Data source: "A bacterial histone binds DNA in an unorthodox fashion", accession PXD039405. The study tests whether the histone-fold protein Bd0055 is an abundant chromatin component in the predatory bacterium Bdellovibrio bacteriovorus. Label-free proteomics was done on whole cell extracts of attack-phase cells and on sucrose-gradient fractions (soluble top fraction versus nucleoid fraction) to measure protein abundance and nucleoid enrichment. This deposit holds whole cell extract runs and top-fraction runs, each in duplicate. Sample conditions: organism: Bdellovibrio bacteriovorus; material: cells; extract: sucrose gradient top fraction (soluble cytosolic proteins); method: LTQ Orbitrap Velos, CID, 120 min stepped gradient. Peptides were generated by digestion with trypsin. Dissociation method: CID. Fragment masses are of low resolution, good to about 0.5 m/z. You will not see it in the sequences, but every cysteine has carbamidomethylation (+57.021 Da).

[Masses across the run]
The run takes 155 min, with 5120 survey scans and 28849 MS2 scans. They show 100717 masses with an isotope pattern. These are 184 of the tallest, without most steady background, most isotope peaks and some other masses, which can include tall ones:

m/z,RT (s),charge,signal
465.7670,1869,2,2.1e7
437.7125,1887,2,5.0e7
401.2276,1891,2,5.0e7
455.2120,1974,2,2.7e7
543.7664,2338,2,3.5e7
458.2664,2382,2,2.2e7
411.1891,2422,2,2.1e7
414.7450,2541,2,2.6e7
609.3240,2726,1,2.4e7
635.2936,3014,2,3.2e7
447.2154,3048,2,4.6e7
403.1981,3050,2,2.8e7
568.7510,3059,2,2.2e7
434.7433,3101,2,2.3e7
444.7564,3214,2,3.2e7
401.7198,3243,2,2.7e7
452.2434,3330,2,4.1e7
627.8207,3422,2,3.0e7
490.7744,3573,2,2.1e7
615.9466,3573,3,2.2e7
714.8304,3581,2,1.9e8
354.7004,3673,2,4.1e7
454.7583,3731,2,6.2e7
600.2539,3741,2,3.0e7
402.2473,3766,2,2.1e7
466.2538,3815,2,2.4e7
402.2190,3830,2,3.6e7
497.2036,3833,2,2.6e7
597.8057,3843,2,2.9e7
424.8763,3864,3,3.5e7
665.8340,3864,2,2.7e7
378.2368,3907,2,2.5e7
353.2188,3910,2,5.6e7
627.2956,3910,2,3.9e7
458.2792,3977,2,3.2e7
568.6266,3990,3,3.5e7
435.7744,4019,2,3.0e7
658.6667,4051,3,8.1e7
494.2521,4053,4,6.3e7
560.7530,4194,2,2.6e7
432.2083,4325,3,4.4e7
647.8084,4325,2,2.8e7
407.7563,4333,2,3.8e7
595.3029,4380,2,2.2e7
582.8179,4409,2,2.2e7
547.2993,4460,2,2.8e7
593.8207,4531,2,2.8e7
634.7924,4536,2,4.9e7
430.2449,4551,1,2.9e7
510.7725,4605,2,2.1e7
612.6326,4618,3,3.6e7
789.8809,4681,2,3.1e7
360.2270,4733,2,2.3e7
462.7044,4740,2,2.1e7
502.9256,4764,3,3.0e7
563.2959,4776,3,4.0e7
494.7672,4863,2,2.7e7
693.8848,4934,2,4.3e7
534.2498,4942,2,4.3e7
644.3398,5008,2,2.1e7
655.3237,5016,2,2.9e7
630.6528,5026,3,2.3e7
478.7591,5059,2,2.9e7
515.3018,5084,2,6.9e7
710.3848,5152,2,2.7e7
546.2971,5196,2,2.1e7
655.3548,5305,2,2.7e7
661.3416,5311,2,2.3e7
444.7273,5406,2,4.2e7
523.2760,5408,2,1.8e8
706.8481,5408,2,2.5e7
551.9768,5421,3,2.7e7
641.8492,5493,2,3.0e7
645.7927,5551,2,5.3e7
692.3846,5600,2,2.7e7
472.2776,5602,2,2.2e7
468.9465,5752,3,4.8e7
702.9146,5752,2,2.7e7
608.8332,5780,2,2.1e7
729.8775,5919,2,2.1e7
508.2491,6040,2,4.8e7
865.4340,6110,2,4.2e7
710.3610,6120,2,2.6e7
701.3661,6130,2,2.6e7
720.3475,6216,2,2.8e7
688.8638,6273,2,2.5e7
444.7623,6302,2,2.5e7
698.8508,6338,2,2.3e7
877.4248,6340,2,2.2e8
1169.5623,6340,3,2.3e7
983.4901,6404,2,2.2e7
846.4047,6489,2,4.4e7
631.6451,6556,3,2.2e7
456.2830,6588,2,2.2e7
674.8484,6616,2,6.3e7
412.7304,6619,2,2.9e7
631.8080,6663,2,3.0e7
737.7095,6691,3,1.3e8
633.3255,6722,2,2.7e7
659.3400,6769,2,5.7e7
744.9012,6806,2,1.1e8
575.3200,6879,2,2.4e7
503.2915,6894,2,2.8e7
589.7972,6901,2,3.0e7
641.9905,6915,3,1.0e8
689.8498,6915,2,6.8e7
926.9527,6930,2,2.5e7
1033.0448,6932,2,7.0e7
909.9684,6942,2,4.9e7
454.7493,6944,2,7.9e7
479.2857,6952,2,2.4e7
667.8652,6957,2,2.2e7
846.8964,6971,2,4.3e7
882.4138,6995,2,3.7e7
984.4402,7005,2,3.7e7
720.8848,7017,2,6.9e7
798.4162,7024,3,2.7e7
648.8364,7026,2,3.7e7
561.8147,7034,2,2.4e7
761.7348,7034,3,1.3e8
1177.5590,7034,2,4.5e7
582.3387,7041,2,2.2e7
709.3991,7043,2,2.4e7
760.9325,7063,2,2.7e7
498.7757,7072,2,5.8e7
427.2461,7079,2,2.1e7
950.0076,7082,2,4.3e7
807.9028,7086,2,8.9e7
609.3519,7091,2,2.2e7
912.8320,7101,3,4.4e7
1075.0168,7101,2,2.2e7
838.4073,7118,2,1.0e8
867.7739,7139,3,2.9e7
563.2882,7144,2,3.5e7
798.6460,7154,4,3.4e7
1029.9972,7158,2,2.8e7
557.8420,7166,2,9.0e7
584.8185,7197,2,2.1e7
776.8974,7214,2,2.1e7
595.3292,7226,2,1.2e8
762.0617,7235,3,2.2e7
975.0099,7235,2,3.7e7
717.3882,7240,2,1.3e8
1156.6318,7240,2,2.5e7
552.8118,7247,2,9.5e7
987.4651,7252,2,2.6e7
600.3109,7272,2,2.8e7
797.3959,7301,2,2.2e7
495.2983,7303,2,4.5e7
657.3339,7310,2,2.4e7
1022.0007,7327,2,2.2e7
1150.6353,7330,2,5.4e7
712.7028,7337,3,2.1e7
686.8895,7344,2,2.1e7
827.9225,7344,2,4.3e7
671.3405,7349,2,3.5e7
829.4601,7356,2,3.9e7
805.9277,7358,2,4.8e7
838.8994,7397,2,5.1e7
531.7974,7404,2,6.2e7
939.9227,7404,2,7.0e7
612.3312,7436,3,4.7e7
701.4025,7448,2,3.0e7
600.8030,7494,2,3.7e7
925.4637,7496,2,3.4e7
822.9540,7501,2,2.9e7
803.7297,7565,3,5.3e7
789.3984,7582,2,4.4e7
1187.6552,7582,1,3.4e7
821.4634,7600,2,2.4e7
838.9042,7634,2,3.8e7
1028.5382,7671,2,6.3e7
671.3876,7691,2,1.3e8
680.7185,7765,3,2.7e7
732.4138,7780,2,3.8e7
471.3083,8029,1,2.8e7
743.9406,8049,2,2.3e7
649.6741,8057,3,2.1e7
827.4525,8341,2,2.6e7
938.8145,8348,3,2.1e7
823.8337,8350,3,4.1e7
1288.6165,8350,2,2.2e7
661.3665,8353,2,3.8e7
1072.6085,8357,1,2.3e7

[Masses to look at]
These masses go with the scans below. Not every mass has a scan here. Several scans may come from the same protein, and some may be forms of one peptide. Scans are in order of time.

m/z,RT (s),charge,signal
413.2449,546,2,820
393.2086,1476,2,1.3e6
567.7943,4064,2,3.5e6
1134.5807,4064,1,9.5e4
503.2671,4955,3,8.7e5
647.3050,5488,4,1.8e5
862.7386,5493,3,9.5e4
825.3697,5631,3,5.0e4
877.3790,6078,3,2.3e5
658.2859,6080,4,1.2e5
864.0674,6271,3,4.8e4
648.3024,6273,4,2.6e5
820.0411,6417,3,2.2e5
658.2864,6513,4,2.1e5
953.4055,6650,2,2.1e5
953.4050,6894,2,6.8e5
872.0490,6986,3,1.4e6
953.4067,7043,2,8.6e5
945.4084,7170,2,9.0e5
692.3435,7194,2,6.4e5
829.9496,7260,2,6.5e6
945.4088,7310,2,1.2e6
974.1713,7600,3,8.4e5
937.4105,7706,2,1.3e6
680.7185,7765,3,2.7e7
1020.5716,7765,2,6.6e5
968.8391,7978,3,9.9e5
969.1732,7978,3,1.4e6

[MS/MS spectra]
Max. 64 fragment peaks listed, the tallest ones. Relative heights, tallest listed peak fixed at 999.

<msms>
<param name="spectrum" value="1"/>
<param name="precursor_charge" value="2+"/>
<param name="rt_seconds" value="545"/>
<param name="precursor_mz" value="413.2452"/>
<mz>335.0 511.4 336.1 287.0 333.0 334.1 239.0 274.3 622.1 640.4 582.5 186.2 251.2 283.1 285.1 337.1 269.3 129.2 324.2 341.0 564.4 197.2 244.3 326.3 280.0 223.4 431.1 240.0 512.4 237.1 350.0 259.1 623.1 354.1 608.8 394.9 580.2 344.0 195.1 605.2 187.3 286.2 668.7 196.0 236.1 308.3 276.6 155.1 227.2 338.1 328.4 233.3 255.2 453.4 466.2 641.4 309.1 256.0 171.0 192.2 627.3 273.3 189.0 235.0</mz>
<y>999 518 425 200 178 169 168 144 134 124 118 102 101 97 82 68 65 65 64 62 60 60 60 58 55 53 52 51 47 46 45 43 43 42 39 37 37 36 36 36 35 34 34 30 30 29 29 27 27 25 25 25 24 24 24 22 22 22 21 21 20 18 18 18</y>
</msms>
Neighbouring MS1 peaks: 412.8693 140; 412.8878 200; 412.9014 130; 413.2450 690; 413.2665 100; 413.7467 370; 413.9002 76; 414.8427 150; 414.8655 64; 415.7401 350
Peak identities: 244.3 y2 | 511.4 y5 | 640.4 y6 | 186.2 b2 | 582.5 b6 | 129.2 y1-H2O | 227.2 y2-NH3 | 564.4 b6-H2O | 287.0 a3 | 512.4 y5 iso1 | 641.4 y6 iso1
Matches: {"GKEPVAPK": "leaning, 70%"}

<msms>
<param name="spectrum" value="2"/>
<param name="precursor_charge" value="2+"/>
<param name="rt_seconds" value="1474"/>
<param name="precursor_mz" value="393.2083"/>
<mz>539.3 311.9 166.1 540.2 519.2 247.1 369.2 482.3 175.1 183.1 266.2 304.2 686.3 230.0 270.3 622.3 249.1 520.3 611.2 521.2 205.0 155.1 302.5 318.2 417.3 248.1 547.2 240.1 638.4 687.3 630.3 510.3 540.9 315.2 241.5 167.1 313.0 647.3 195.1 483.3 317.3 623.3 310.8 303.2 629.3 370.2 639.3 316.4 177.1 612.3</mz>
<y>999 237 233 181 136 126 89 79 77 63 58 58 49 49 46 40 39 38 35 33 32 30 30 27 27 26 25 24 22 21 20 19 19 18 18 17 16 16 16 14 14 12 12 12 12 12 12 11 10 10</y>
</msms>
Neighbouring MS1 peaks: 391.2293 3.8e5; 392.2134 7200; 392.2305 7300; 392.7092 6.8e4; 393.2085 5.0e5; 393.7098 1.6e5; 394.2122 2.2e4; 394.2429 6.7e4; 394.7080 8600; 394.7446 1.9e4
Peak identities: 175.1 y1 | 369.2 y3 | 482.3 y4 | 539.3 y5 | 270.3 y5^2+ | 686.3 y6 | 247.1 b2 | 304.2 b3 | 417.3 b4 | 611.2 b6 | 370.2 y3 iso1 | 483.3 y4 iso1 | 540.2 y5 iso1 | 612.3 b6 iso1 | 687.3 y6 iso1
Matches: {"VM[+15.9949]GIGHR": "confident, 99%"}

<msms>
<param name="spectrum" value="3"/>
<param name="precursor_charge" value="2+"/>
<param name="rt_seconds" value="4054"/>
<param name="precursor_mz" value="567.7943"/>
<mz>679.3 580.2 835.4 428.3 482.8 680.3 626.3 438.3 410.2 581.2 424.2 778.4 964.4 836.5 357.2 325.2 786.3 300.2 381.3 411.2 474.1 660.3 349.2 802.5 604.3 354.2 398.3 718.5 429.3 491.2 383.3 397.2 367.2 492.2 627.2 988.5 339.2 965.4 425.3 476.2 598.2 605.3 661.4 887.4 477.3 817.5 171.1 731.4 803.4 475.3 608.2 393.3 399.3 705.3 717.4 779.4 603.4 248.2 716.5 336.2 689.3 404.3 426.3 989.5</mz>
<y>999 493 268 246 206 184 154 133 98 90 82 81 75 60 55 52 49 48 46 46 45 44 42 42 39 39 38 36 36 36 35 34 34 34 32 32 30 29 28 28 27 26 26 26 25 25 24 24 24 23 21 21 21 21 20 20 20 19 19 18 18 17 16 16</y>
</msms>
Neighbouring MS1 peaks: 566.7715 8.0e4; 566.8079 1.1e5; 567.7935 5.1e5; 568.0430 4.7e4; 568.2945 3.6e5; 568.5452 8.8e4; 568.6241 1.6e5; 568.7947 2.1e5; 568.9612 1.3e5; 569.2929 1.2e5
Peak identities: 248.2 y2 | 349.2 y3 | 580.2 y5 | 679.3 y6 | 778.4 y7 | 835.4 y8 | 964.4 y9 | 482.8 y9^2+ | 171.1 b2 | 300.2 b3 | 357.2 b4 | 626.3 b7 | 786.3 b8 | 887.4 b9 | 988.5 b10 | 491.2 y4-H2O | 817.5 y8-H2O | 339.2 b4-H2O | 438.3 b5-H2O | 428.3 a5 | 581.2 y5 iso1 | 627.2 b7 iso1 | 680.3 y6 iso1 | 779.4 y7 iso1 | 836.5 y8 iso1 | 965.4 y9 iso1 | 989.5 b10 iso1
Matches: {"GLEGVVACTTK": "confident, 99%"}

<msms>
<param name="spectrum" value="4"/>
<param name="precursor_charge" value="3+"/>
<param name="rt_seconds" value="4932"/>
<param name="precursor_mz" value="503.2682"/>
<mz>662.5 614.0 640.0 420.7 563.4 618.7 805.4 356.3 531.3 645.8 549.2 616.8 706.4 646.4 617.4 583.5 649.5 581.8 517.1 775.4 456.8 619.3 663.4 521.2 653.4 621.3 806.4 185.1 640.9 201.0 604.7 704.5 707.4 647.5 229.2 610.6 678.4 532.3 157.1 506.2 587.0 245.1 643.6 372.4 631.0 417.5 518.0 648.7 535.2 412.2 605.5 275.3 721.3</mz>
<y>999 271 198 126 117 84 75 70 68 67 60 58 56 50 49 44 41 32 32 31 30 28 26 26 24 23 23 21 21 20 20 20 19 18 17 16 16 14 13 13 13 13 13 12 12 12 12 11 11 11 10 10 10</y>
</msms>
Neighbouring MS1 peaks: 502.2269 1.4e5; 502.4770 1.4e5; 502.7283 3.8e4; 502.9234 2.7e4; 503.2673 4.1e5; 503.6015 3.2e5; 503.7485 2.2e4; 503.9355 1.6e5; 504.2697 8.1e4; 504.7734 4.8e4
Peak identities: 531.3 y4 | 775.4 y6 | 456.8 y7^2+ | 563.4 y9^2+ | 614.0 y10^2+ | 662.5 y11^2+ | 185.1 b2 | 532.3 y4 iso1
Matches: {"AIPTNVHPM[+15.9949]GWLR": "confident, 99%"}

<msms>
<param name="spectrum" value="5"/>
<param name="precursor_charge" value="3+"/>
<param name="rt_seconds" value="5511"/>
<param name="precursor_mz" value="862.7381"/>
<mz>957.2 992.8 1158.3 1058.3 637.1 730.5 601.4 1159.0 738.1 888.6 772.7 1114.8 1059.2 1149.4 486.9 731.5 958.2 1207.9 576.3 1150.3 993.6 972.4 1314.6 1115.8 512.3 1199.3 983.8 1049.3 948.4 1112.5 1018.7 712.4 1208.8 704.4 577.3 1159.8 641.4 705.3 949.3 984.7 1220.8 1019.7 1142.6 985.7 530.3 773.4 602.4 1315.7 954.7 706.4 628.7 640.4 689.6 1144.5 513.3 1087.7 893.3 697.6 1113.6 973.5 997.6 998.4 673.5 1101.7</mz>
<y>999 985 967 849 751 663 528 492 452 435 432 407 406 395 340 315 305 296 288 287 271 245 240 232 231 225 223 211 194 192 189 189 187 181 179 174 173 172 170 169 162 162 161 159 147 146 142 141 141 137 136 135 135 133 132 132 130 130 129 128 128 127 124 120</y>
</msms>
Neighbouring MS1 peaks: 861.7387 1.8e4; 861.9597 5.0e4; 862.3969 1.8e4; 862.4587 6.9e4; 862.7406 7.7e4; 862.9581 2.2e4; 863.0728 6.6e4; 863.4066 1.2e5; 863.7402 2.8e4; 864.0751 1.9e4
Peak identities: 530.3 y4 | 601.4 y5 | 730.5 y6 | 972.4 y9 | 486.9 y9^2+ | 1087.7 y10 | 637.1 y12^2+ | 738.1 y14^2+ | 888.6 y16^2+ | 957.2 y17^2+ | 992.8 y18^2+ | 1058.3 y19^2+ | 1114.8 y20^2+ | 1158.3 y21^2+ | 772.7 y21^3+ | 1207.9 y22^2+ | 997.6 b9 | 1112.5 b10 | 1314.6 b12 | 893.3 b17^2+ | 1142.6 b22^2+ | 1220.8 b23^2+ | 512.3 y4-H2O | 712.4 y6-H2O | 602.4 y5 iso1 | 731.5 y6 iso1 | 973.5 y9 iso1 | 1113.6 b10 iso1 | 1315.7 b12 iso1
Matches: {"TAVSLMAHWDSDANDNGAEANLRK": "confident, 99%"}

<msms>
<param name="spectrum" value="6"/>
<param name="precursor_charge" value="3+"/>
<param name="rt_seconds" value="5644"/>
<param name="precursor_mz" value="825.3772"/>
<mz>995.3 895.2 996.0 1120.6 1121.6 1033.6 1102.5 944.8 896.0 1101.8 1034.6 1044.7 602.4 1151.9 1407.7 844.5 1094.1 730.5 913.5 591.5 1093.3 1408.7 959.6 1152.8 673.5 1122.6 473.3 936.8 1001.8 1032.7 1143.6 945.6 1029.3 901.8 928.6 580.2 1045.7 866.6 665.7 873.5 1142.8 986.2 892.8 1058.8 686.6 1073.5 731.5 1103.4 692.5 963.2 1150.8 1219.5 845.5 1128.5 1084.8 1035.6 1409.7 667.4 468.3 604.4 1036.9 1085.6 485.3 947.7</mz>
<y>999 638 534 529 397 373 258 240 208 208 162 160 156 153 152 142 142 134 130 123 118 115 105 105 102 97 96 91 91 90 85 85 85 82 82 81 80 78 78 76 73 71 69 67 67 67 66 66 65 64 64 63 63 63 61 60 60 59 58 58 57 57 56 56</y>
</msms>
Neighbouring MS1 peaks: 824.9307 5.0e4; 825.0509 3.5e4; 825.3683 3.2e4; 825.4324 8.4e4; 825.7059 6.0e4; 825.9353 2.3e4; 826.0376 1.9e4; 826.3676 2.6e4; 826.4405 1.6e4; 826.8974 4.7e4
Relative to scan 5, this peptide measures about 112.08 Da lighter. Moved by the same mass, divided by the ion's charge: scan 5's y20^2+ to 1058.8 (y19^2+ here), y21^2+ to 1101.8 (y20^2+ here), y22^2+ to 1151.9 (y21^2+ here).
Peak identities: 473.3 y4 | 602.4 y5 | 673.5 y6 | 730.5 y7 | 844.5 y8 | 959.6 y9 | 1073.5 y10 | 1058.8 y19^2+ | 1101.8 y20^2+ | 1151.9 y21^2+ | 1128.5 b10 | 901.8 b17^2+ | 936.8 b18^2+ | 1094.1 b21^2+ | 1150.8 b22^2+ | 692.5 b13-H2O^2+ | 1001.8 b19^2+ or y18^2+ | 845.5 y8 iso1
Matches: {"TAVSLM[+15.9949]AHWDSDANDNGAEANLR": "confident, 99%"}

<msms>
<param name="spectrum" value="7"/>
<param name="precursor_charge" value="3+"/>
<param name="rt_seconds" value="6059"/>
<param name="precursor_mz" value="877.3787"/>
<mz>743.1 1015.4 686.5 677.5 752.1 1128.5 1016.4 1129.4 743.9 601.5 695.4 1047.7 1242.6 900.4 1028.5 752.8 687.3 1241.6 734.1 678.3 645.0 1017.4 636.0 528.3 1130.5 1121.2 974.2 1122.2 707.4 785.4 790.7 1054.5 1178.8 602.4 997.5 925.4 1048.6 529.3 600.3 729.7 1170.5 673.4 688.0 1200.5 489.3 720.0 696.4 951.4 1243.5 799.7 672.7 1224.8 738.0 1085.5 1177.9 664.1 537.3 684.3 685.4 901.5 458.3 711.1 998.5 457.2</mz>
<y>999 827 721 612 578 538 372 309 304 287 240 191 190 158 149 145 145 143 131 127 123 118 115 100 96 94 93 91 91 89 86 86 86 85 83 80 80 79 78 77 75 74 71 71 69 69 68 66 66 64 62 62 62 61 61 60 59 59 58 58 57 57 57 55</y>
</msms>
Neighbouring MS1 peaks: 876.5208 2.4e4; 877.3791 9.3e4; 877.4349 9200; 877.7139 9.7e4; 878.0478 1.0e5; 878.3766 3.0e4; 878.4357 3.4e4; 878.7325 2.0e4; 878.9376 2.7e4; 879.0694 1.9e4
Peak identities: 537.3 y4 | 684.3 y5 | 785.4 y6 | 900.4 y7 | 1015.4 y8 | 1128.5 y9 | 1241.6 y10 | 925.4 b8 | 1054.5 b9 | 601.5 b10^2+ | 645.0 b11^2+ | 695.4 b12^2+ | 752.1 b13^2+ | 974.2 b17^2+ | 1047.7 b18^2+ | 1121.2 b19^2+ | 1177.9 b20^2+ | 1242.6 b21^2+ | 997.5 y8-H2O | 636.0 b11-H2O^2+ | 686.5 b12-H2O^2+ | 743.1 b13-H2O^2+ | 901.5 y7 iso1 | 1016.4 y8 iso1 | 1129.4 y9 iso1
Matches: {"DAGIHHMYEM[+15.9949]STLIDDTM[+15.9949]FNEK": "fairly confident, 85%", "DAGIHHM[+15.9949]YEMSTLIDDTM[+15.9949]FNEK": "doubtful, 15%"}
The doubt is over which residue is modified.

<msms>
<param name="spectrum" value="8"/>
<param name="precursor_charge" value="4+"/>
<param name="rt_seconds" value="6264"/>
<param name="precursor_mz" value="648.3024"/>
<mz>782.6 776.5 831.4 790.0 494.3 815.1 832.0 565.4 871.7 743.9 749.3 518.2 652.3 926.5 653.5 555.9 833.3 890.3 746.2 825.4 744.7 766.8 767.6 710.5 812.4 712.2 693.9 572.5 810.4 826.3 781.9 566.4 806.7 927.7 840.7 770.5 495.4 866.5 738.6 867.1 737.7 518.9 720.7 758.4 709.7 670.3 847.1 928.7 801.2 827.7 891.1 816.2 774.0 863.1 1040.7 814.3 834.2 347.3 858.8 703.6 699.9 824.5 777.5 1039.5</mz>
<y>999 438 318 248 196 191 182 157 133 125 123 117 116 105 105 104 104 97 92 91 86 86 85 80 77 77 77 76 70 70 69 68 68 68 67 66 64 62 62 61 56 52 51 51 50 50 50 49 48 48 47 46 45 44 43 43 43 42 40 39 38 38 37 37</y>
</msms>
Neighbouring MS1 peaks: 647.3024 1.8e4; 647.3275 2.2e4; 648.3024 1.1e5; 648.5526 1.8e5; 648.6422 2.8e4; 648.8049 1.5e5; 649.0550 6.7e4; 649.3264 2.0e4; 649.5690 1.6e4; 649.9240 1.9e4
Peak identities: 347.3 y3 | 494.3 y4 | 565.4 y5 | 652.3 y6 | 812.4 y7 | 926.5 y8 | 1039.5 y9 | 746.2 y13^2+ | 815.1 y14^2+ | 871.7 y15^2+ | 743.9 y19^3+ | 776.5 b13^2+ | 518.2 b13^3+ | 833.3 b14^2+ | 555.9 b14^3+ | 890.3 b15^2+ | 831.4 y21^3+ or b7-H2O | 495.4 y4 iso1 | 566.4 y5 iso1 | 927.7 y8 iso1
Matches: {"VM[+15.9949]DTCLILHADHELNCSAFATR": "confident, 99%"}

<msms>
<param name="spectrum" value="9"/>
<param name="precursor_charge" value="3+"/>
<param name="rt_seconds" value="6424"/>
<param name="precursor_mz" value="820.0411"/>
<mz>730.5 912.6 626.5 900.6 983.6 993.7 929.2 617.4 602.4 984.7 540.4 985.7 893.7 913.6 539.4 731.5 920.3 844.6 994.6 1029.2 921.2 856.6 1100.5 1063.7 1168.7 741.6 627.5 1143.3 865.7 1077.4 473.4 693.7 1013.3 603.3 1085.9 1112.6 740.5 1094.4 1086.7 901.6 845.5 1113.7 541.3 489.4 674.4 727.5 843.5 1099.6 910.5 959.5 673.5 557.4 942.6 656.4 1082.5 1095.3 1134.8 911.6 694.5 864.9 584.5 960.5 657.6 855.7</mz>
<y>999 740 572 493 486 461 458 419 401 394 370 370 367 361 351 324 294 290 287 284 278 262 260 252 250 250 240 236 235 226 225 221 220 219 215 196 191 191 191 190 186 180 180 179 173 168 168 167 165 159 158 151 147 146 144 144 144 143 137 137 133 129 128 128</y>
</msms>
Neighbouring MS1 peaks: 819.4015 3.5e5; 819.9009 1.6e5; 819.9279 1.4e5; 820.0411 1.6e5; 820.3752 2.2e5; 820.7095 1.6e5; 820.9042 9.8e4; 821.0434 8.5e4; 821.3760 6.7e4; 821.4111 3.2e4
Compared with scan 6, this peptide measures about 16.01 Da lighter. The peaks in common include scan 6's y4, y5, y6, y7, y8 and y9. Shifted by that mass, divided by the ion's charge: that scan's b10 to 1112.6, b17^2+ to 893.7, b18^2+ to 929.2.
Peak identities: 473.4 y4 | 602.4 y5 | 673.5 y6 | 730.5 y7 | 844.6 y8 | 959.5 y9 | 674.4 b7 | 1112.6 b10 | 693.7 b13^2+ | 864.9 b16^2+ | 893.7 b17^2+ | 929.2 b18^2+ | 993.7 b19^2+ | 1029.2 b20^2+ | 942.6 y9-NH3 | 656.4 b7-H2O or y6-NH3 | 845.5 y8 iso1
Matches: {"TAVSLMAHWDSDANDNGAEANLR": "confident, 99%"}

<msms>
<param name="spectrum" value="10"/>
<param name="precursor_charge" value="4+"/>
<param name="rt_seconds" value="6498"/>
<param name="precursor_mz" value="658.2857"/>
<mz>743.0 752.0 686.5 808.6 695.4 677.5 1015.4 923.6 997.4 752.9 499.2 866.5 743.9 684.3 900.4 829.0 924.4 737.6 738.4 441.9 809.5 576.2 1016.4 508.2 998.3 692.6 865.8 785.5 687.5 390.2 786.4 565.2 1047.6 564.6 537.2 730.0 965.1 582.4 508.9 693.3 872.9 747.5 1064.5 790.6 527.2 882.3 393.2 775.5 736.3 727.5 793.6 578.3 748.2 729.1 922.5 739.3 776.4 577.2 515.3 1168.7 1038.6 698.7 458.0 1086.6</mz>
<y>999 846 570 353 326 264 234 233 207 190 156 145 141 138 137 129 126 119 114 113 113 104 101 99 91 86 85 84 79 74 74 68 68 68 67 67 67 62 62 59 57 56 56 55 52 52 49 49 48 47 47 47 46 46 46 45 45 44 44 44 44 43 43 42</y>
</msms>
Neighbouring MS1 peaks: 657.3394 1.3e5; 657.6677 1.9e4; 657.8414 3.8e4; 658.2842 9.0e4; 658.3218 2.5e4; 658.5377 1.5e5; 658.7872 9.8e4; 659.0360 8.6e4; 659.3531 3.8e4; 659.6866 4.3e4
The same neutral mass as scan 7, at another charge, but 7 min later. Recurring here: scan 7's b12^2+, b13^2+, b18^2+, y4, y5, y6, y7 and y8.
Peak identities: 390.2 y3 | 537.2 y4 | 684.3 y5 | 785.5 y6 | 900.4 y7 | 1015.4 y8 | 508.2 y8^2+ | 695.4 b12^2+ | 752.0 b13^2+ | 808.6 b14^2+ | 865.8 b15^2+ | 923.6 b16^2+ | 1047.6 b18^2+ | 829.0 b21^3+ | 882.3 y7-H2O | 997.4 y8-H2O | 686.5 b12-H2O^2+ | 743.0 b13-H2O^2+ | 998.3 y8-H2O iso1 | 1016.4 y8 iso1
Matches: {"DAGIHHMYEM[+15.9949]STLIDDTM[+15.9949]FNEK": "tentative, 55%", "DAGIHHM[+15.9949]YEMSTLIDDTM[+15.9949]FNEK": "doubtful, 35%"}
The doubt is over which residue is modified.

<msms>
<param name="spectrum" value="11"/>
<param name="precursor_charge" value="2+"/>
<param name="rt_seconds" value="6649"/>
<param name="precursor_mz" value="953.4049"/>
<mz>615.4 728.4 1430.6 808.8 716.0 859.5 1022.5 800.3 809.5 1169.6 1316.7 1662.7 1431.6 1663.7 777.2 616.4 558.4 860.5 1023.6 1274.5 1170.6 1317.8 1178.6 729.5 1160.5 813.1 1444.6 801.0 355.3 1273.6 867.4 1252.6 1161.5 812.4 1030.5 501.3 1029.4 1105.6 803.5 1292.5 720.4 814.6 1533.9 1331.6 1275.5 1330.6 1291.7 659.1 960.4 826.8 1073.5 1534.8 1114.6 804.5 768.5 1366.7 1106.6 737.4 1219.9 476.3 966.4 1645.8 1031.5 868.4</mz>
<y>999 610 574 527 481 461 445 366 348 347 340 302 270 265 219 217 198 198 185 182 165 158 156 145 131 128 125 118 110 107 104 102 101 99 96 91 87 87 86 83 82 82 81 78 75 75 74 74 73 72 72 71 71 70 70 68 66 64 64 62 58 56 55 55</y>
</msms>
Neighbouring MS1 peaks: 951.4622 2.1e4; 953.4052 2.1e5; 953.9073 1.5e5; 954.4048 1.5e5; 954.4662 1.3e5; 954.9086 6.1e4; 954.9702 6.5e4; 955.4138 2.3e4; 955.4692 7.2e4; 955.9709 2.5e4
Peak identities: 501.3 y5 | 558.4 y6 | 615.4 y7 | 728.4 y8 | 859.5 y9 | 1022.5 y10 | 1169.6 y11 | 1316.7 y12 | 659.1 y12^2+ | 1430.6 y13 | 716.0 y13^2+ | 808.8 y14^2+ | 476.3 b4 | 737.4 b6 | 1178.6 b9 | 1291.7 b10 | 1662.7 b15 | 355.3 y3-H2O | 720.4 b6-NH3 | 867.4 b7-NH3 | 1029.4 b8-H2O | 1160.5 b9-H2O | 1273.6 b10-H2O | 1274.5 b10-NH3 | 1330.6 b11-H2O | 1331.6 b11-NH3 | 1444.6 b13-H2O | 1645.8 b15-NH3 | 616.4 y7 iso1 | 729.5 y8 iso1 | 860.5 y9 iso1 | 868.4 b7-NH3 iso1 | 1023.6 y10 iso1 | 1161.5 b9-H2O iso1 | 1170.6 y11 iso1 | 1275.5 b10-NH3 iso1 | 1317.8 y12 iso1 | 1431.6 y13 iso1 | 1663.7 b15 iso1
Matches: {"SMAWNM[+15.9949]M[+15.9949]YMLGGGAEPK": "confident, 99%"}

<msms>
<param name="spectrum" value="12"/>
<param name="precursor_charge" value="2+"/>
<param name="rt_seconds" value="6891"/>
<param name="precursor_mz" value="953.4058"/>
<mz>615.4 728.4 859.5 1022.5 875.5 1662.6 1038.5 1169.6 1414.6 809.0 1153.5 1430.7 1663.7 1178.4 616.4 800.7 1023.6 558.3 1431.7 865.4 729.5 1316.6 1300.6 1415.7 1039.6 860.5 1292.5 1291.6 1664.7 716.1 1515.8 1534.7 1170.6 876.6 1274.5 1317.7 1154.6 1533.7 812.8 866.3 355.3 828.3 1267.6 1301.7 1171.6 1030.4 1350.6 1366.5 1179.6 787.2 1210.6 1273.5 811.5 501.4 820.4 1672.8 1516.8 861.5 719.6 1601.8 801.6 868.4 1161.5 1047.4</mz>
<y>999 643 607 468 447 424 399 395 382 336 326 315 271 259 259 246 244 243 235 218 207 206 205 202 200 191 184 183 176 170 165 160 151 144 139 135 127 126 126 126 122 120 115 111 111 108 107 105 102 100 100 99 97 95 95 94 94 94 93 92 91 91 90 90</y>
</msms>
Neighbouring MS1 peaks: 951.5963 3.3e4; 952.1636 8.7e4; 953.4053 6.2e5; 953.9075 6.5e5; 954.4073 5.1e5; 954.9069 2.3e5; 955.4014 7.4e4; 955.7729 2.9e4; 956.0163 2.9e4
Peak identities: 501.4 y5 | 558.3 y6 | 615.4 y7 | 728.4 y8 | 859.5 y9 | 1022.5 y10 | 1169.6 y11 | 1316.6 y12 | 1430.7 y13 | 716.1 y13^2+ | 809.0 y14^2+ | 1047.4 b8 | 1178.4 b9 | 1291.6 b10 | 1533.7 b14 | 1662.6 b15 | 355.3 y3-H2O | 1030.4 b8-NH3 | 1273.5 b10-H2O | 1274.5 b10-NH3 | 616.4 y7 iso1 | 729.5 y8 iso1 | 860.5 y9 iso1 | 1023.6 y10 iso1 | 1170.6 y11 iso1 | 1179.6 b9 iso1 | 1292.5 b10 iso1 | 1317.7 y12 iso1 | 1431.7 y13 iso1 | 1663.7 b15 iso1
Matches: {"SMAWNM[+15.9949]M[+15.9949]YMLGGGAEPK": "tentative, 40%", "SM[+15.9949]AWNMM[+15.9949]YMLGGGAEPK": "tentative, 40%", "SM[+15.9949]AWNM[+15.9949]MYMLGGGAEPK": "doubtful, 15%"}
The doubt is over which residue is modified.

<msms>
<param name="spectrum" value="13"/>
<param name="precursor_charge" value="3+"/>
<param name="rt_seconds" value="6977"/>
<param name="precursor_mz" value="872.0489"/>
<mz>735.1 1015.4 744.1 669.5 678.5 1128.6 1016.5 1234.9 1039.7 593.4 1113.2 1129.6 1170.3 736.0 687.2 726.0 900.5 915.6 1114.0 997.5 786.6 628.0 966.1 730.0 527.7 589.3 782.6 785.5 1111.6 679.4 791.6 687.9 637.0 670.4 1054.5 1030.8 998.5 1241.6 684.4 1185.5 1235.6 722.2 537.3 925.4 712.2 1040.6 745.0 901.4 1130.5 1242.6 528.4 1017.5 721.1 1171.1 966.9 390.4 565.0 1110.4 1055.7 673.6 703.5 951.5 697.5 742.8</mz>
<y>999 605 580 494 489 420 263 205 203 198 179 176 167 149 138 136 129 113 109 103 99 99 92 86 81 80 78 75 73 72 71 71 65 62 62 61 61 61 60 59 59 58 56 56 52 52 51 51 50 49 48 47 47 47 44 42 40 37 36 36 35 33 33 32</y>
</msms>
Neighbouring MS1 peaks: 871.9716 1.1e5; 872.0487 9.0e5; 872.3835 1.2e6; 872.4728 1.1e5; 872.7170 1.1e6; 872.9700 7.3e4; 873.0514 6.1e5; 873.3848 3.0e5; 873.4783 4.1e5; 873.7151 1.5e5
Against scan 7, the neutral mass is about 15.99 Da lighter. Shared peaks include scan 7's b9, y4, y5, y6, y7, y8, y9 and y10. Moved by the same mass, divided by the ion's charge: scan 7's b10^2+ to 593.4, b11^2+ to 637.0, b12^2+ to 687.2, b13^2+ to 744.1, b17^2+ to 966.1.
Peak identities: 390.4 y3 | 537.3 y4 | 684.4 y5 | 785.5 y6 | 900.5 y7 | 1015.4 y8 | 1128.6 y9 | 1241.6 y10 | 925.4 b8 | 1054.5 b9 | 527.7 b9^2+ | 1185.5 b10 | 593.4 b10^2+ | 637.0 b11^2+ | 687.2 b12^2+ | 744.1 b13^2+ | 915.6 b16^2+ | 966.1 b17^2+ | 1039.7 b18^2+ | 1113.2 b19^2+ | 1170.3 b20^2+ | 1234.9 b21^2+ | 997.5 y8-H2O | 1111.6 y9-NH3 | 628.0 b11-H2O^2+ | 678.5 b12-H2O^2+ | 735.1 b13-H2O^2+ | 901.4 y7 iso1 | 1016.5 y8 iso1 | 1055.7 b9 iso1 | 1242.6 y10 iso1
Matches: {"DAGIHHMYEMSTLIDDTM[+15.9949]FNEK": "confident, 99%"}

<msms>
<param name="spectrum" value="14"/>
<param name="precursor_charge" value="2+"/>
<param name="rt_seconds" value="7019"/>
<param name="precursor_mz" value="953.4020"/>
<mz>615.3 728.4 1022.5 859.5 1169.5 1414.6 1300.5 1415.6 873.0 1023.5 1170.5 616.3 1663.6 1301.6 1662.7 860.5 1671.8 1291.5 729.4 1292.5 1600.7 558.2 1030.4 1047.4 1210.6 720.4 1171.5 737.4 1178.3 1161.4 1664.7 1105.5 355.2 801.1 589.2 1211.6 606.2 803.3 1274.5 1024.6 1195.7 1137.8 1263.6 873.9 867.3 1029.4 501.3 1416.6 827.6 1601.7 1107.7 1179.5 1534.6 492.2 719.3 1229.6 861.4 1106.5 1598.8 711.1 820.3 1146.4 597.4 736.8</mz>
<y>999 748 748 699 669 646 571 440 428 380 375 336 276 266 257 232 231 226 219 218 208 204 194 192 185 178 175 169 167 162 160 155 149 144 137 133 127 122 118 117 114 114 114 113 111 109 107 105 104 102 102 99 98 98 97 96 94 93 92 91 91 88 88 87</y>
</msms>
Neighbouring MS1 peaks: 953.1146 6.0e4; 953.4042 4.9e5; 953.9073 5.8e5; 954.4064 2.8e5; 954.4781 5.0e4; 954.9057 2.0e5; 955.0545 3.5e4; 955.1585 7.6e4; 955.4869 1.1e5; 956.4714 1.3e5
The same precursor as scan 11, but 6 min later. A modification may sit on another residue here, which would move the fragments between the two sites. Recurring here: that scan's b15, y5, y6, y7, y8, y9, y10 and y11.
Peak identities: 501.3 y5 | 558.2 y6 | 615.3 y7 | 728.4 y8 | 859.5 y9 | 1022.5 y10 | 1169.5 y11 | 1300.5 y12 | 1414.6 y13 | 1600.7 y14 | 801.1 y14^2+ | 1671.8 y15 | 492.2 b4 | 606.2 b5 | 737.4 b6 | 1047.4 b8 | 1178.3 b9 | 1291.5 b10 | 1662.7 b15 | 355.2 y3-H2O | 597.4 y7-H2O | 589.2 b5-NH3 | 719.3 b6-H2O | 720.4 b6-NH3 | 867.3 b7-NH3 | 1029.4 b8-H2O | 1030.4 b8-NH3 | 1161.4 b9-NH3 | 1274.5 b10-NH3 | 616.3 y7 iso1 | 729.4 y8 iso1 | 860.5 y9 iso1 | 1023.5 y10 iso1 | 1170.5 y11 iso1 | 1179.5 b9 iso1 | 1292.5 b10 iso1 | 1301.6 y12 iso1 | 1415.6 y13 iso1 | 1601.7 y14 iso1 | 1663.6 b15 iso1
Matches: {"SM[+15.9949]AWNMM[+15.9949]YMLGGGAEPK": "confident, 99%"}

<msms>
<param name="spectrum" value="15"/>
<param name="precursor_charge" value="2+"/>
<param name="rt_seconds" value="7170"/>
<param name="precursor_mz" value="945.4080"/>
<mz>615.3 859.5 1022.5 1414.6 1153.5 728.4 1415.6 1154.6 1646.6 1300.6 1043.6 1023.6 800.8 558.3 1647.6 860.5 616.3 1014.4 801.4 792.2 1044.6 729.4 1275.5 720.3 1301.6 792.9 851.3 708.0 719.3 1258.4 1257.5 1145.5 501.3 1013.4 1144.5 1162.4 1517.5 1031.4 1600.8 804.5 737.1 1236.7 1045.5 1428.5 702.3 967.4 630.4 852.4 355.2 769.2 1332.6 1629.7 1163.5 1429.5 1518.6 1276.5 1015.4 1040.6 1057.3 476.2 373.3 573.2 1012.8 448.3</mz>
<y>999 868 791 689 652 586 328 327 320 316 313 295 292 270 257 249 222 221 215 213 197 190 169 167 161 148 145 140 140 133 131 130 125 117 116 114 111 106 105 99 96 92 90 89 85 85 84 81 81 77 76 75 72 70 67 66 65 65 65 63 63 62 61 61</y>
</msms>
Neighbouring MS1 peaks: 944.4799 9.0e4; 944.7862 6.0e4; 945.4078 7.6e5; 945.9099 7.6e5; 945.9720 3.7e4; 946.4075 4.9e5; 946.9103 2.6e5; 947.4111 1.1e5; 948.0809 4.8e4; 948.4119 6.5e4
Relative to scan 14, the neutral mass is about 15.99 Da lighter. The peaks in common include that scan's y7, y8, y9, y10, y12, y13, y14 and y14^2+. Shifted by that mass: that scan's b4 to 476.2, b8 to 1031.4, b9 to 1162.4, b10 to 1275.5, b15 to 1646.6.
Peak identities: 373.3 y3 | 501.3 y5 | 558.3 y6 | 615.3 y7 | 728.4 y8 | 859.5 y9 | 1022.5 y10 | 1153.5 y11 | 1300.6 y12 | 1414.6 y13 | 708.0 y13^2+ | 1600.8 y14 | 800.8 y14^2+ | 476.2 b4 | 1031.4 b8 | 1162.4 b9 | 1275.5 b10 | 1332.6 b11 | 1517.5 b14 | 1646.6 b15 | 355.2 y3-H2O | 573.2 b5-NH3 | 719.3 b6-H2O | 720.3 b6-NH3 | 851.3 b7-NH3 | 1013.4 b8-H2O | 1014.4 b8-NH3 | 1144.5 b9-H2O | 1145.5 b9-NH3 | 1257.5 b10-H2O | 1258.4 b10-NH3 | 1428.5 b13-H2O | 1629.7 b15-NH3 | 448.3 a4 | 616.3 y7 iso1 | 729.4 y8 iso1 | 852.4 b7-NH3 iso1 | 860.5 y9 iso1 | 1015.4 b8-NH3 iso1 | 1023.6 y10 iso1 | 1154.6 y11 iso1 | 1163.5 b9 iso1 | 1276.5 b10 iso1 | 1301.6 y12 iso1 | 1415.6 y13 iso1 | 1518.6 b14 iso1 | 1647.6 b15 iso1
Matches: {"SMAWNM[+15.9949]MYMLGGGAEPK": "confident, 99%"}

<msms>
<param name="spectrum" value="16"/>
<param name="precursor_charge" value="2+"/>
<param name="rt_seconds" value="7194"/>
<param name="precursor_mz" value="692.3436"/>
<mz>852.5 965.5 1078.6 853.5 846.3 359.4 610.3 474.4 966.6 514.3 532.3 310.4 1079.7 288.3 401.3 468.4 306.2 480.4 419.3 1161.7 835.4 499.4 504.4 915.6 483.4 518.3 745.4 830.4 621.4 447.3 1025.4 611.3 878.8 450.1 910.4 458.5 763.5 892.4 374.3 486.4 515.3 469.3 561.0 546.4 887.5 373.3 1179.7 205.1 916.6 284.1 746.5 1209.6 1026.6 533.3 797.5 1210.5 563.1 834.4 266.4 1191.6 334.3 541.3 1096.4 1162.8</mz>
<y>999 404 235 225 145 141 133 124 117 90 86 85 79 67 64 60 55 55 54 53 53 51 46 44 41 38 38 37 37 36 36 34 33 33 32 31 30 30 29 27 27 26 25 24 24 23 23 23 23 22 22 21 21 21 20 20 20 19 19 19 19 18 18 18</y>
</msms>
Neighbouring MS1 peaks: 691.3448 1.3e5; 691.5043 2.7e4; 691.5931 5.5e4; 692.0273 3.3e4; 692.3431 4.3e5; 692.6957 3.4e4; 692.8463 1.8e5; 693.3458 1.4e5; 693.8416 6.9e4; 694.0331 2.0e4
Peak identities: 359.4 y3 | 474.4 y4 | 621.4 y5 | 852.5 y7 | 965.5 y8 | 483.4 y8^2+ | 1078.6 y9 | 1179.7 y10 | 205.1 b2 | 306.2 b3 | 419.3 b4 | 532.3 b5 | 763.5 b7 | 910.4 b8 | 1025.4 b9 | 1209.6 b11 | 834.4 y7-H2O | 835.4 y7-NH3 | 1161.7 y10-H2O | 401.3 b4-H2O | 514.3 b5-H2O | 745.4 b7-H2O | 892.4 b8-H2O | 1191.6 b11-H2O | 504.4 a5 | 533.3 b5 iso1 | 746.5 b7-H2O iso1 | 853.5 y7 iso1 | 966.6 y8 iso1 | 1079.7 y9 iso1 | 1210.5 b11 iso1
Matches: {"M[+15.9949]GTLLCAFDAIR": "confident, 99%"}

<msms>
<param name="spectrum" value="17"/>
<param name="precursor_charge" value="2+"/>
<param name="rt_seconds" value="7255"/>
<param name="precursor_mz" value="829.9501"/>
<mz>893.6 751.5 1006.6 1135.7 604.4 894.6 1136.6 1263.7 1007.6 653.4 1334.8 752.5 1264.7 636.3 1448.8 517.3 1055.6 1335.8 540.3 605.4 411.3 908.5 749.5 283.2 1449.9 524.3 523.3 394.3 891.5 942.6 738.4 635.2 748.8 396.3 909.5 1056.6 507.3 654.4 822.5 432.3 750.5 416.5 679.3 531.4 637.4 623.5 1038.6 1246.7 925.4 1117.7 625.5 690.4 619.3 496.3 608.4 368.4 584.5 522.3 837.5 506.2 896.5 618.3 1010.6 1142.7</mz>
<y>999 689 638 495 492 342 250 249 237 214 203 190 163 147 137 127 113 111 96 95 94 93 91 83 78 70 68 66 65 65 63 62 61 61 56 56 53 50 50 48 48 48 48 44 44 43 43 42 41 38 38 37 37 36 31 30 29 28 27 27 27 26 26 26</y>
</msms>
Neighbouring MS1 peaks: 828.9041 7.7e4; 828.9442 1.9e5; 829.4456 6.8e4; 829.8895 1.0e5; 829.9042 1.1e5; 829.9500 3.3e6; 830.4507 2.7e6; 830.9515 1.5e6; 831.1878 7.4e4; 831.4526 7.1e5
Peak identities: 416.5 y3 | 517.3 y4 | 604.4 y5 | 751.5 y6 | 822.5 y7 | 893.6 y8 | 1006.6 y9 | 1135.7 y10 | 1263.7 y11 | 1334.8 y12 | 1448.8 y13 | 396.3 b4 | 524.3 b5 | 653.4 b6 | 837.5 b8 | 908.5 b9 | 1055.6 b10 | 1142.7 b11 | 1117.7 y10-H2O | 1246.7 y11-NH3 | 506.2 b5-H2O | 507.3 b5-NH3 | 636.3 b6-NH3 | 749.5 b7-NH3 | 891.5 b9-NH3 | 1038.6 b10-NH3 | 368.4 a4 | 496.3 a5 | 625.5 a6 | 738.4 a7 | 605.4 y5 iso1 | 637.4 b6-NH3 iso1 | 654.4 b6 iso1 | 750.5 b7-NH3 iso1 | 752.5 y6 iso1 | 894.6 y8 iso1 | 909.5 b9 iso1 | 1007.6 y9 iso1 | 1056.6 b10 iso1 | 1136.6 y10 iso1 | 1264.7 y11 iso1 | 1335.8 y12 iso1 | 1449.9 y13 iso1
Matches: {"LPNAQELAAFSTQLR": "confident, 99%"}

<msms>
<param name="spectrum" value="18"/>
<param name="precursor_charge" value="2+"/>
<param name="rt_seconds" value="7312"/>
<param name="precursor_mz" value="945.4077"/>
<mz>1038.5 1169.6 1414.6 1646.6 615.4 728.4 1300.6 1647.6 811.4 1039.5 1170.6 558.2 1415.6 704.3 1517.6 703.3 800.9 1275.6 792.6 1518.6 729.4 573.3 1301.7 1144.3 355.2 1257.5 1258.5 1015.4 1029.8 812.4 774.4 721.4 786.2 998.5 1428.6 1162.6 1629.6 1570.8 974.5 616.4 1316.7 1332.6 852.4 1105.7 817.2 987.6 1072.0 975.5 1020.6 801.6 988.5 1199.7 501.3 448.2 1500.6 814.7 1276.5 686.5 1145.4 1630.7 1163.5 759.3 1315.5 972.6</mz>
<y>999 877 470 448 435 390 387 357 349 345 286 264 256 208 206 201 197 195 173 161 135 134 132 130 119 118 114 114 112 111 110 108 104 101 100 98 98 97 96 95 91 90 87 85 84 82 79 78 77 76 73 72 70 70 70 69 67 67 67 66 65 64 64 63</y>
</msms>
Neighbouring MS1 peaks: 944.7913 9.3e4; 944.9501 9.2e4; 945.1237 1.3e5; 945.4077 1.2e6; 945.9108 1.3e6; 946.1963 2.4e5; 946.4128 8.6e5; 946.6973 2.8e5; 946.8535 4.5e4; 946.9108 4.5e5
The same precursor as scan 15, but 2 min later. A modification may sit on another residue here, which would move the fragments between the two sites. The peaks in common include scan 15's b15, y5, y6, y7, y8, y12, y13 and y14^2+.
Peak identities: 501.3 y5 | 558.2 y6 | 615.4 y7 | 728.4 y8 | 1038.5 y10 | 1169.6 y11 | 1300.6 y12 | 1414.6 y13 | 800.9 y14^2+ | 721.4 b6 | 852.4 b7 | 1015.4 b8 | 1162.6 b9 | 1275.6 b10 | 1332.6 b11 | 1517.6 b14 | 1646.6 b15 | 355.2 y3-H2O | 1020.6 y10-H2O | 573.3 b5-NH3 | 703.3 b6-H2O | 704.3 b6-NH3 | 998.5 b8-NH3 | 1144.3 b9-H2O | 1257.5 b10-H2O | 1315.5 b11-NH3 | 1428.6 b13-H2O | 1500.6 b14-NH3 | 1629.6 b15-NH3 | 448.2 a4 | 616.4 y7 iso1 | 729.4 y8 iso1 | 1039.5 y10 iso1 | 1163.5 b9 iso1 | 1170.6 y11 iso1 | 1276.5 b10 iso1 | 1301.7 y12 iso1 | 1415.6 y13 iso1 | 1518.6 b14 iso1 | 1630.7 b15-NH3 iso1 | 1647.6 b15 iso1
Matches: {"SMAWNMMYM[+15.9949]LGGGAEPK": "confident, 99%"}

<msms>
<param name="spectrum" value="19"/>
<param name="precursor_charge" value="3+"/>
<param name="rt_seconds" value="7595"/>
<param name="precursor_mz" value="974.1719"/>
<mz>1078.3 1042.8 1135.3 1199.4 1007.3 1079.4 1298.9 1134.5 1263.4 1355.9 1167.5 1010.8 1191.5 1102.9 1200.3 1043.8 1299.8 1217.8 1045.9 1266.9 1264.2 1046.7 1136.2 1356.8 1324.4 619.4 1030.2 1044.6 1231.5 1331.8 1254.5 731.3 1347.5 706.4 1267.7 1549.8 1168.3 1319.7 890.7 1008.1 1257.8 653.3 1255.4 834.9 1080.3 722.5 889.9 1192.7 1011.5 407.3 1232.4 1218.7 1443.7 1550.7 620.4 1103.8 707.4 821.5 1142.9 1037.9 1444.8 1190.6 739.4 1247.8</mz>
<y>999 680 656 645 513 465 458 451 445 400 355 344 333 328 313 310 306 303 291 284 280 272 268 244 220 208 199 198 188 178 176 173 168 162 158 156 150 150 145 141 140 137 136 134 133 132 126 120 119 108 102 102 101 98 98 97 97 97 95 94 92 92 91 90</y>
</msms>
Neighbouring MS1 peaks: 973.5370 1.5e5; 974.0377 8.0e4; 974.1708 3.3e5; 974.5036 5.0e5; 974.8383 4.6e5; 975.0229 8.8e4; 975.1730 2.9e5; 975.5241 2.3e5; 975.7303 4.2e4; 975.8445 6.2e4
Peak identities: 407.3 y3 | 619.4 y5 | 706.4 y6 | 1549.8 y13 | 889.9 y15^2+ | 1007.3 y17^2+ | 1042.8 y18^2+ | 1078.3 y19^2+ | 1134.5 y20^2+ | 1199.4 y21^2+ | 1263.4 y22^2+ | 1298.9 y23^2+ | 1355.9 y24^2+ | 653.3 b6 | 1257.8 b23^2+ | 620.4 y5 iso1 | 707.4 y6 iso1 | 1550.7 y13 iso1
Matches: {"LPNAQELAAFSTQLRNEM[+15.9949]ALSPDFIK": "confident, 99%"}

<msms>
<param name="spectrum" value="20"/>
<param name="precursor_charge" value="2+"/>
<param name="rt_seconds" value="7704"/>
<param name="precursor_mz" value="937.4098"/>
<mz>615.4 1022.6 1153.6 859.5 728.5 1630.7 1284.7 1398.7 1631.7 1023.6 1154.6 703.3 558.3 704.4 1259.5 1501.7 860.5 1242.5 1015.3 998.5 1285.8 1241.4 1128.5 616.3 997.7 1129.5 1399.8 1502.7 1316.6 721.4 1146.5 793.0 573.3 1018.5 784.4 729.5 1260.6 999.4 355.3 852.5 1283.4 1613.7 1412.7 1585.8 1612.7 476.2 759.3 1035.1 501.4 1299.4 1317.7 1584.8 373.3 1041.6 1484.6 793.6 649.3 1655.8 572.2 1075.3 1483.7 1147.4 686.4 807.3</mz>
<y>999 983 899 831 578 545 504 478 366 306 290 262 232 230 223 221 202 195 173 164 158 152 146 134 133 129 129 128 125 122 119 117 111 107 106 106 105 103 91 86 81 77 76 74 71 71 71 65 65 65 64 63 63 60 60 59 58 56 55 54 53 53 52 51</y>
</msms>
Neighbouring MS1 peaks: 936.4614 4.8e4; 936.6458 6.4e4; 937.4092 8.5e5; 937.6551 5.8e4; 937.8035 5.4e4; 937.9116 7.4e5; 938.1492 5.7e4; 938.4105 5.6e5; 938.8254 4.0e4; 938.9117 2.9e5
Relative to scan 18, this peptide measures about 16.00 Da lighter. Recurring here: scan 18's b6, b7, y5, y6, y7 and y8. Moved by the same mass: that scan's b9 to 1146.5, b10 to 1259.5, b11 to 1316.6, b14 to 1501.7, b15 to 1630.7.
Peak identities: 373.3 y3 | 501.4 y5 | 558.3 y6 | 615.4 y7 | 728.5 y8 | 859.5 y9 | 1022.6 y10 | 1153.6 y11 | 1284.7 y12 | 1398.7 y13 | 1584.8 y14 | 793.0 y14^2+ | 1655.8 y15 | 476.2 b4 | 721.4 b6 | 852.5 b7 | 1146.5 b9 | 1259.5 b10 | 1316.6 b11 | 1501.7 b14 | 1630.7 b15 | 355.3 y3-H2O | 572.2 b5-H2O | 573.3 b5-NH3 | 703.3 b6-H2O | 998.5 b8-NH3 | 1128.5 b9-H2O | 1242.5 b10-NH3 | 1412.7 b13-H2O | 1483.7 b14-H2O | 1484.6 b14-NH3 | 1612.7 b15-H2O | 1613.7 b15-NH3 | 616.3 y7 iso1 | 729.5 y8 iso1 | 860.5 y9 iso1 | 999.4 b8-NH3 iso1 | 1023.6 y10 iso1 | 1147.4 b9 iso1 | 1154.6 y11 iso1 | 1260.6 b10 iso1 | 1285.8 y12 iso1 | 1317.7 b11 iso1 | 1399.8 y13 iso1 | 1502.7 b14 iso1 | 1585.8 y14 iso1 | 1631.7 b15 iso1
Matches: {"SMAWNMMYMLGGGAEPK": "confident, 99%"}

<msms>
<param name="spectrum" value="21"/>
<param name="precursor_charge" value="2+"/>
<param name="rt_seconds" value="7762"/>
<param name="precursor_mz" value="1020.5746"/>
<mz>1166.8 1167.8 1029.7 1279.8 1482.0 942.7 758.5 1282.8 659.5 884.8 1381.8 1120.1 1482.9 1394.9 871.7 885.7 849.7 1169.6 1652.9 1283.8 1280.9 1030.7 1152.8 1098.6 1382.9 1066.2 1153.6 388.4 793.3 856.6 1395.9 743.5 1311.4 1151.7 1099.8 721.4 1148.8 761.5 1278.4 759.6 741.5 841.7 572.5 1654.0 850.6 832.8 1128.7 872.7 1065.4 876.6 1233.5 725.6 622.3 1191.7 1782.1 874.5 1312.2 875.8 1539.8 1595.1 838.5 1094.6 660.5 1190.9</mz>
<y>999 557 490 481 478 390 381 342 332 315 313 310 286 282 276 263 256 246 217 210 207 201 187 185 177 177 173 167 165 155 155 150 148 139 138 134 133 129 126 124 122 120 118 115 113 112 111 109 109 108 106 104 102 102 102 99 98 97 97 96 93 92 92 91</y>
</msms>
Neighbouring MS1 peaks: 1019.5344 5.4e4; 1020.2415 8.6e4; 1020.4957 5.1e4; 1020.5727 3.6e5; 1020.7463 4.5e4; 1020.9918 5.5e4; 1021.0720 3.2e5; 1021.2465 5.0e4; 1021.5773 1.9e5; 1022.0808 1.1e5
Peak identities: 388.4 y4 | 572.5 y6 | 659.5 y7 | 758.5 y8 | 871.7 y9 | 942.7 y10 | 1029.7 y11 | 1166.8 y12 | 1279.8 y13 | 1394.9 y14 | 1482.0 y15 | 1595.1 y16 | 841.7 y17^2+ | 761.5 b8 | 874.5 b9 | 1098.6 b11 | 1169.6 b12 | 1282.8 b13 | 1381.8 b14 | 1539.8 b16 | 1652.9 b17 | 743.5 b8-H2O | 856.6 b9-H2O | 1151.7 b12-H2O | 741.5 y8-NH3 or y15^2+ | 660.5 y7 iso1 | 759.6 y8 iso1 | 872.7 y9 iso1 | 1030.7 y11 iso1 | 1099.8 b11 iso1 | 1167.8 y12 iso1 | 1280.9 y13 iso1 | 1283.8 b13 iso1 | 1382.9 b14 iso1 | 1395.9 y14 iso1 | 1482.9 y15 iso1 | 1654.0 b17 iso1
Matches: {"VTASSLSDLHSAIVSAIGALK": "confident, 99%"}

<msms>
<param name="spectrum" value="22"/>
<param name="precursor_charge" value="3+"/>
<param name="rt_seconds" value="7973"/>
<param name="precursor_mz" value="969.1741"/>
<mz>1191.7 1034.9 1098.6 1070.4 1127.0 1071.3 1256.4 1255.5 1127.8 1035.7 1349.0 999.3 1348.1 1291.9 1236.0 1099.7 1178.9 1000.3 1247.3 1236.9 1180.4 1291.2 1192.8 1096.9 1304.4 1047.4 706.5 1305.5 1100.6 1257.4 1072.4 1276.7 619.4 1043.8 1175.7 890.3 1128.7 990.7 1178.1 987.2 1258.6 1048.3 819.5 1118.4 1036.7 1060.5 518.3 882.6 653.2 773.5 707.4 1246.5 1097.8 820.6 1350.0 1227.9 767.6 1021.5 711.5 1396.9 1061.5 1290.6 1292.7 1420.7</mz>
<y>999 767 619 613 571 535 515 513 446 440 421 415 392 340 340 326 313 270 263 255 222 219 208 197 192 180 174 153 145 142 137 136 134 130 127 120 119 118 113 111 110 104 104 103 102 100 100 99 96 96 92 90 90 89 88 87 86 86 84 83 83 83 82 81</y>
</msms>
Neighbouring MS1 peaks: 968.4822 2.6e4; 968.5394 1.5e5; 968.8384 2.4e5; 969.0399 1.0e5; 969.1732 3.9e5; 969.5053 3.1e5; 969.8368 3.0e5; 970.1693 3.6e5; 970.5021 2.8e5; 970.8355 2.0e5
Against scan 19, the neutral mass is about 14.99 Da lighter. Recurring here: that scan's b6, y5 and y6. Moved by the same mass, divided by the ion's charge: that scan's y15^2+ to 882.6, y19^2+ to 1070.4, y20^2+ to 1127.0, y21^2+ to 1191.7, y22^2+ to 1255.5.
Peak identities: 619.4 y5 | 706.5 y6 | 819.5 y7 | 1021.5 y9 | 711.5 y12^2+ | 882.6 y15^2+ | 1070.4 y19^2+ | 1127.0 y20^2+ | 1191.7 y21^2+ | 1255.5 y22^2+ | 1291.2 y23^2+ | 1348.1 y24^2+ | 1396.9 y25^2+ | 653.2 b6 | 707.4 y6 iso1
Matches: {"LPNAQELAAFSTQLRN[+0.9840]EMALSPDFIK": "tentative, 60%", "LPNAQELAAFSTQ[+0.9840]LRNEMALSPDFIK": "doubtful, 25%"}
The doubt is over which residue is modified.

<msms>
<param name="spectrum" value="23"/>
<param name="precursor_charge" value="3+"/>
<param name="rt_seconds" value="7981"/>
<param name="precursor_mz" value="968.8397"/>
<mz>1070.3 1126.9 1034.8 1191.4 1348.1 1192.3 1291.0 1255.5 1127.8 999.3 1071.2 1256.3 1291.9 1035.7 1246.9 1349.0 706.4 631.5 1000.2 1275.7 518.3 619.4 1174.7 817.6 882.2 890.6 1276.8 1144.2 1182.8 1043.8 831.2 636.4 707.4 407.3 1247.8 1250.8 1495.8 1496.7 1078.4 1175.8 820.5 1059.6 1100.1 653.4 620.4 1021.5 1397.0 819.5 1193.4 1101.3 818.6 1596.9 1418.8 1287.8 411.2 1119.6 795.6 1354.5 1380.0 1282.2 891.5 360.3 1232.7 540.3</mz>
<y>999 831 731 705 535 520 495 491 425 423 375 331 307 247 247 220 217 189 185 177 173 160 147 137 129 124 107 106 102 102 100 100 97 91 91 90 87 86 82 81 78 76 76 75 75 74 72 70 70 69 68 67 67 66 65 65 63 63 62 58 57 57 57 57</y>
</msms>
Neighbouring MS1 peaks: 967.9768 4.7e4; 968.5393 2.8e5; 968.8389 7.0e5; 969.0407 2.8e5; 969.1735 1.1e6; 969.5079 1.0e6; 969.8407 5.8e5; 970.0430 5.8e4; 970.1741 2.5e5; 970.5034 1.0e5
Against scan 19, the neutral mass is about 16.00 Da lighter. Recurring here: scan 19's b6, y3, y5 and y6. Moved by the same mass, divided by the ion's charge: that scan's y15^2+ to 882.2, y17^2+ to 999.3, y18^2+ to 1034.8, y19^2+ to 1070.3, y20^2+ to 1126.9.
Peak identities: 407.3 y3 | 619.4 y5 | 706.4 y6 | 890.6 y8 | 1021.5 y9 | 882.2 y15^2+ | 999.3 y17^2+ | 1034.8 y18^2+ | 1070.3 y19^2+ | 1126.9 y20^2+ | 1191.4 y21^2+ | 1255.5 y22^2+ | 1291.0 y23^2+ | 1348.1 y24^2+ | 653.4 b6 | 1043.8 b19^2+ | 1100.1 b20^2+ | 1380.0 b25^2+ | 636.4 b6-NH3 | 820.5 b8-NH3 | 831.2 y14^2+ or y22-H2O^3+ | 620.4 y5 iso1 | 707.4 y6 iso1
Matches: {"LPNAQELAAFSTQLRNEMALSPDFIK": "confident, 99%"}

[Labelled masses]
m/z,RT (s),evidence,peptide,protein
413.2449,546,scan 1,GKEPVAPK (uncertain),"citZ, if the peptide is right"
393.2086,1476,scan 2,VM[+15.9949]GIGHR,citZ
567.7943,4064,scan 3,GLEGVVACTTK,citZ
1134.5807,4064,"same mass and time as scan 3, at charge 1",GLEGVVACTTK,citZ
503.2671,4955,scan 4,AIPTNVHPM[+15.9949]GWLR,citZ
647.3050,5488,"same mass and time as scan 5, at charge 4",TAVSLMAHWDSDANDNGAEANLRK,citZ
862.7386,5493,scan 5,TAVSLMAHWDSDANDNGAEANLRK,citZ
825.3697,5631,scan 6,TAVSLM[+15.9949]AHWDSDANDNGAEANLR,citZ
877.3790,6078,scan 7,DAGIHHMYEM[+15.9949]STLIDDTM[+15.9949]FNEK (site uncertain),citZ
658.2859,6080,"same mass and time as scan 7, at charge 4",DAGIHHMYEM[+15.9949]STLIDDTM[+15.9949]FNEK (site uncertain),citZ
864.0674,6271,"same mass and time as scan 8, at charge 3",VM[+15.9949]DTCLILHADHELNCSAFATR,citZ
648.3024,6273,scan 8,VM[+15.9949]DTCLILHADHELNCSAFATR,citZ
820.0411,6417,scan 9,TAVSLMAHWDSDANDNGAEANLR,citZ
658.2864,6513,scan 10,DAGIHHMYEM[+15.9949]STLIDDTM[+15.9949]FNEK (site uncertain),citZ
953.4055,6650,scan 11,SMAWNM[+15.9949]M[+15.9949]YMLGGGAEPK,citZ
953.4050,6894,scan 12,SMAWNM[+15.9949]M[+15.9949]YMLGGGAEPK (site uncertain),citZ
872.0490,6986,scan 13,DAGIHHMYEMSTLIDDTM[+15.9949]FNEK,citZ
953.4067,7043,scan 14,SM[+15.9949]AWNMM[+15.9949]YMLGGGAEPK,citZ
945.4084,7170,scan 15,SMAWNM[+15.9949]MYMLGGGAEPK,citZ
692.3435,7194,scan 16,M[+15.9949]GTLLCAFDAIR,citZ
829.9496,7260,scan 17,LPNAQELAAFSTQLR,citZ
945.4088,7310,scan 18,SMAWNMMYM[+15.9949]LGGGAEPK,citZ
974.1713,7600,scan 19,LPNAQELAAFSTQLRNEM[+15.9949]ALSPDFIK,citZ
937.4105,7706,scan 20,SMAWNMMYMLGGGAEPK,citZ
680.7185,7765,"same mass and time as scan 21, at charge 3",VTASSLSDLHSAIVSAIGALK,citZ
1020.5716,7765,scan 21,VTASSLSDLHSAIVSAIGALK,citZ
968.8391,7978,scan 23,LPNAQELAAFSTQLRNEMALSPDFIK,citZ
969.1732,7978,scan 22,LPNAQELAAFSTQLRN[+0.9840]EMALSPDFIK (site uncertain),citZ

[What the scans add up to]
- Scans 2, 3, 4, 5, 6, 7, 8, 9, 10, 11, 12, 13, 14, 15, 16, 17, 18, 19, 20, 21, 22 and 23: 12 peptides of Citrate synthase (citZ, Q6MQB4). These scans cover residues 14-24, 61-86, 90-126, 134-145, 158-174, 180-222, 260-266 and 288-309 of its 379 residues. Scan 1 may belong here too.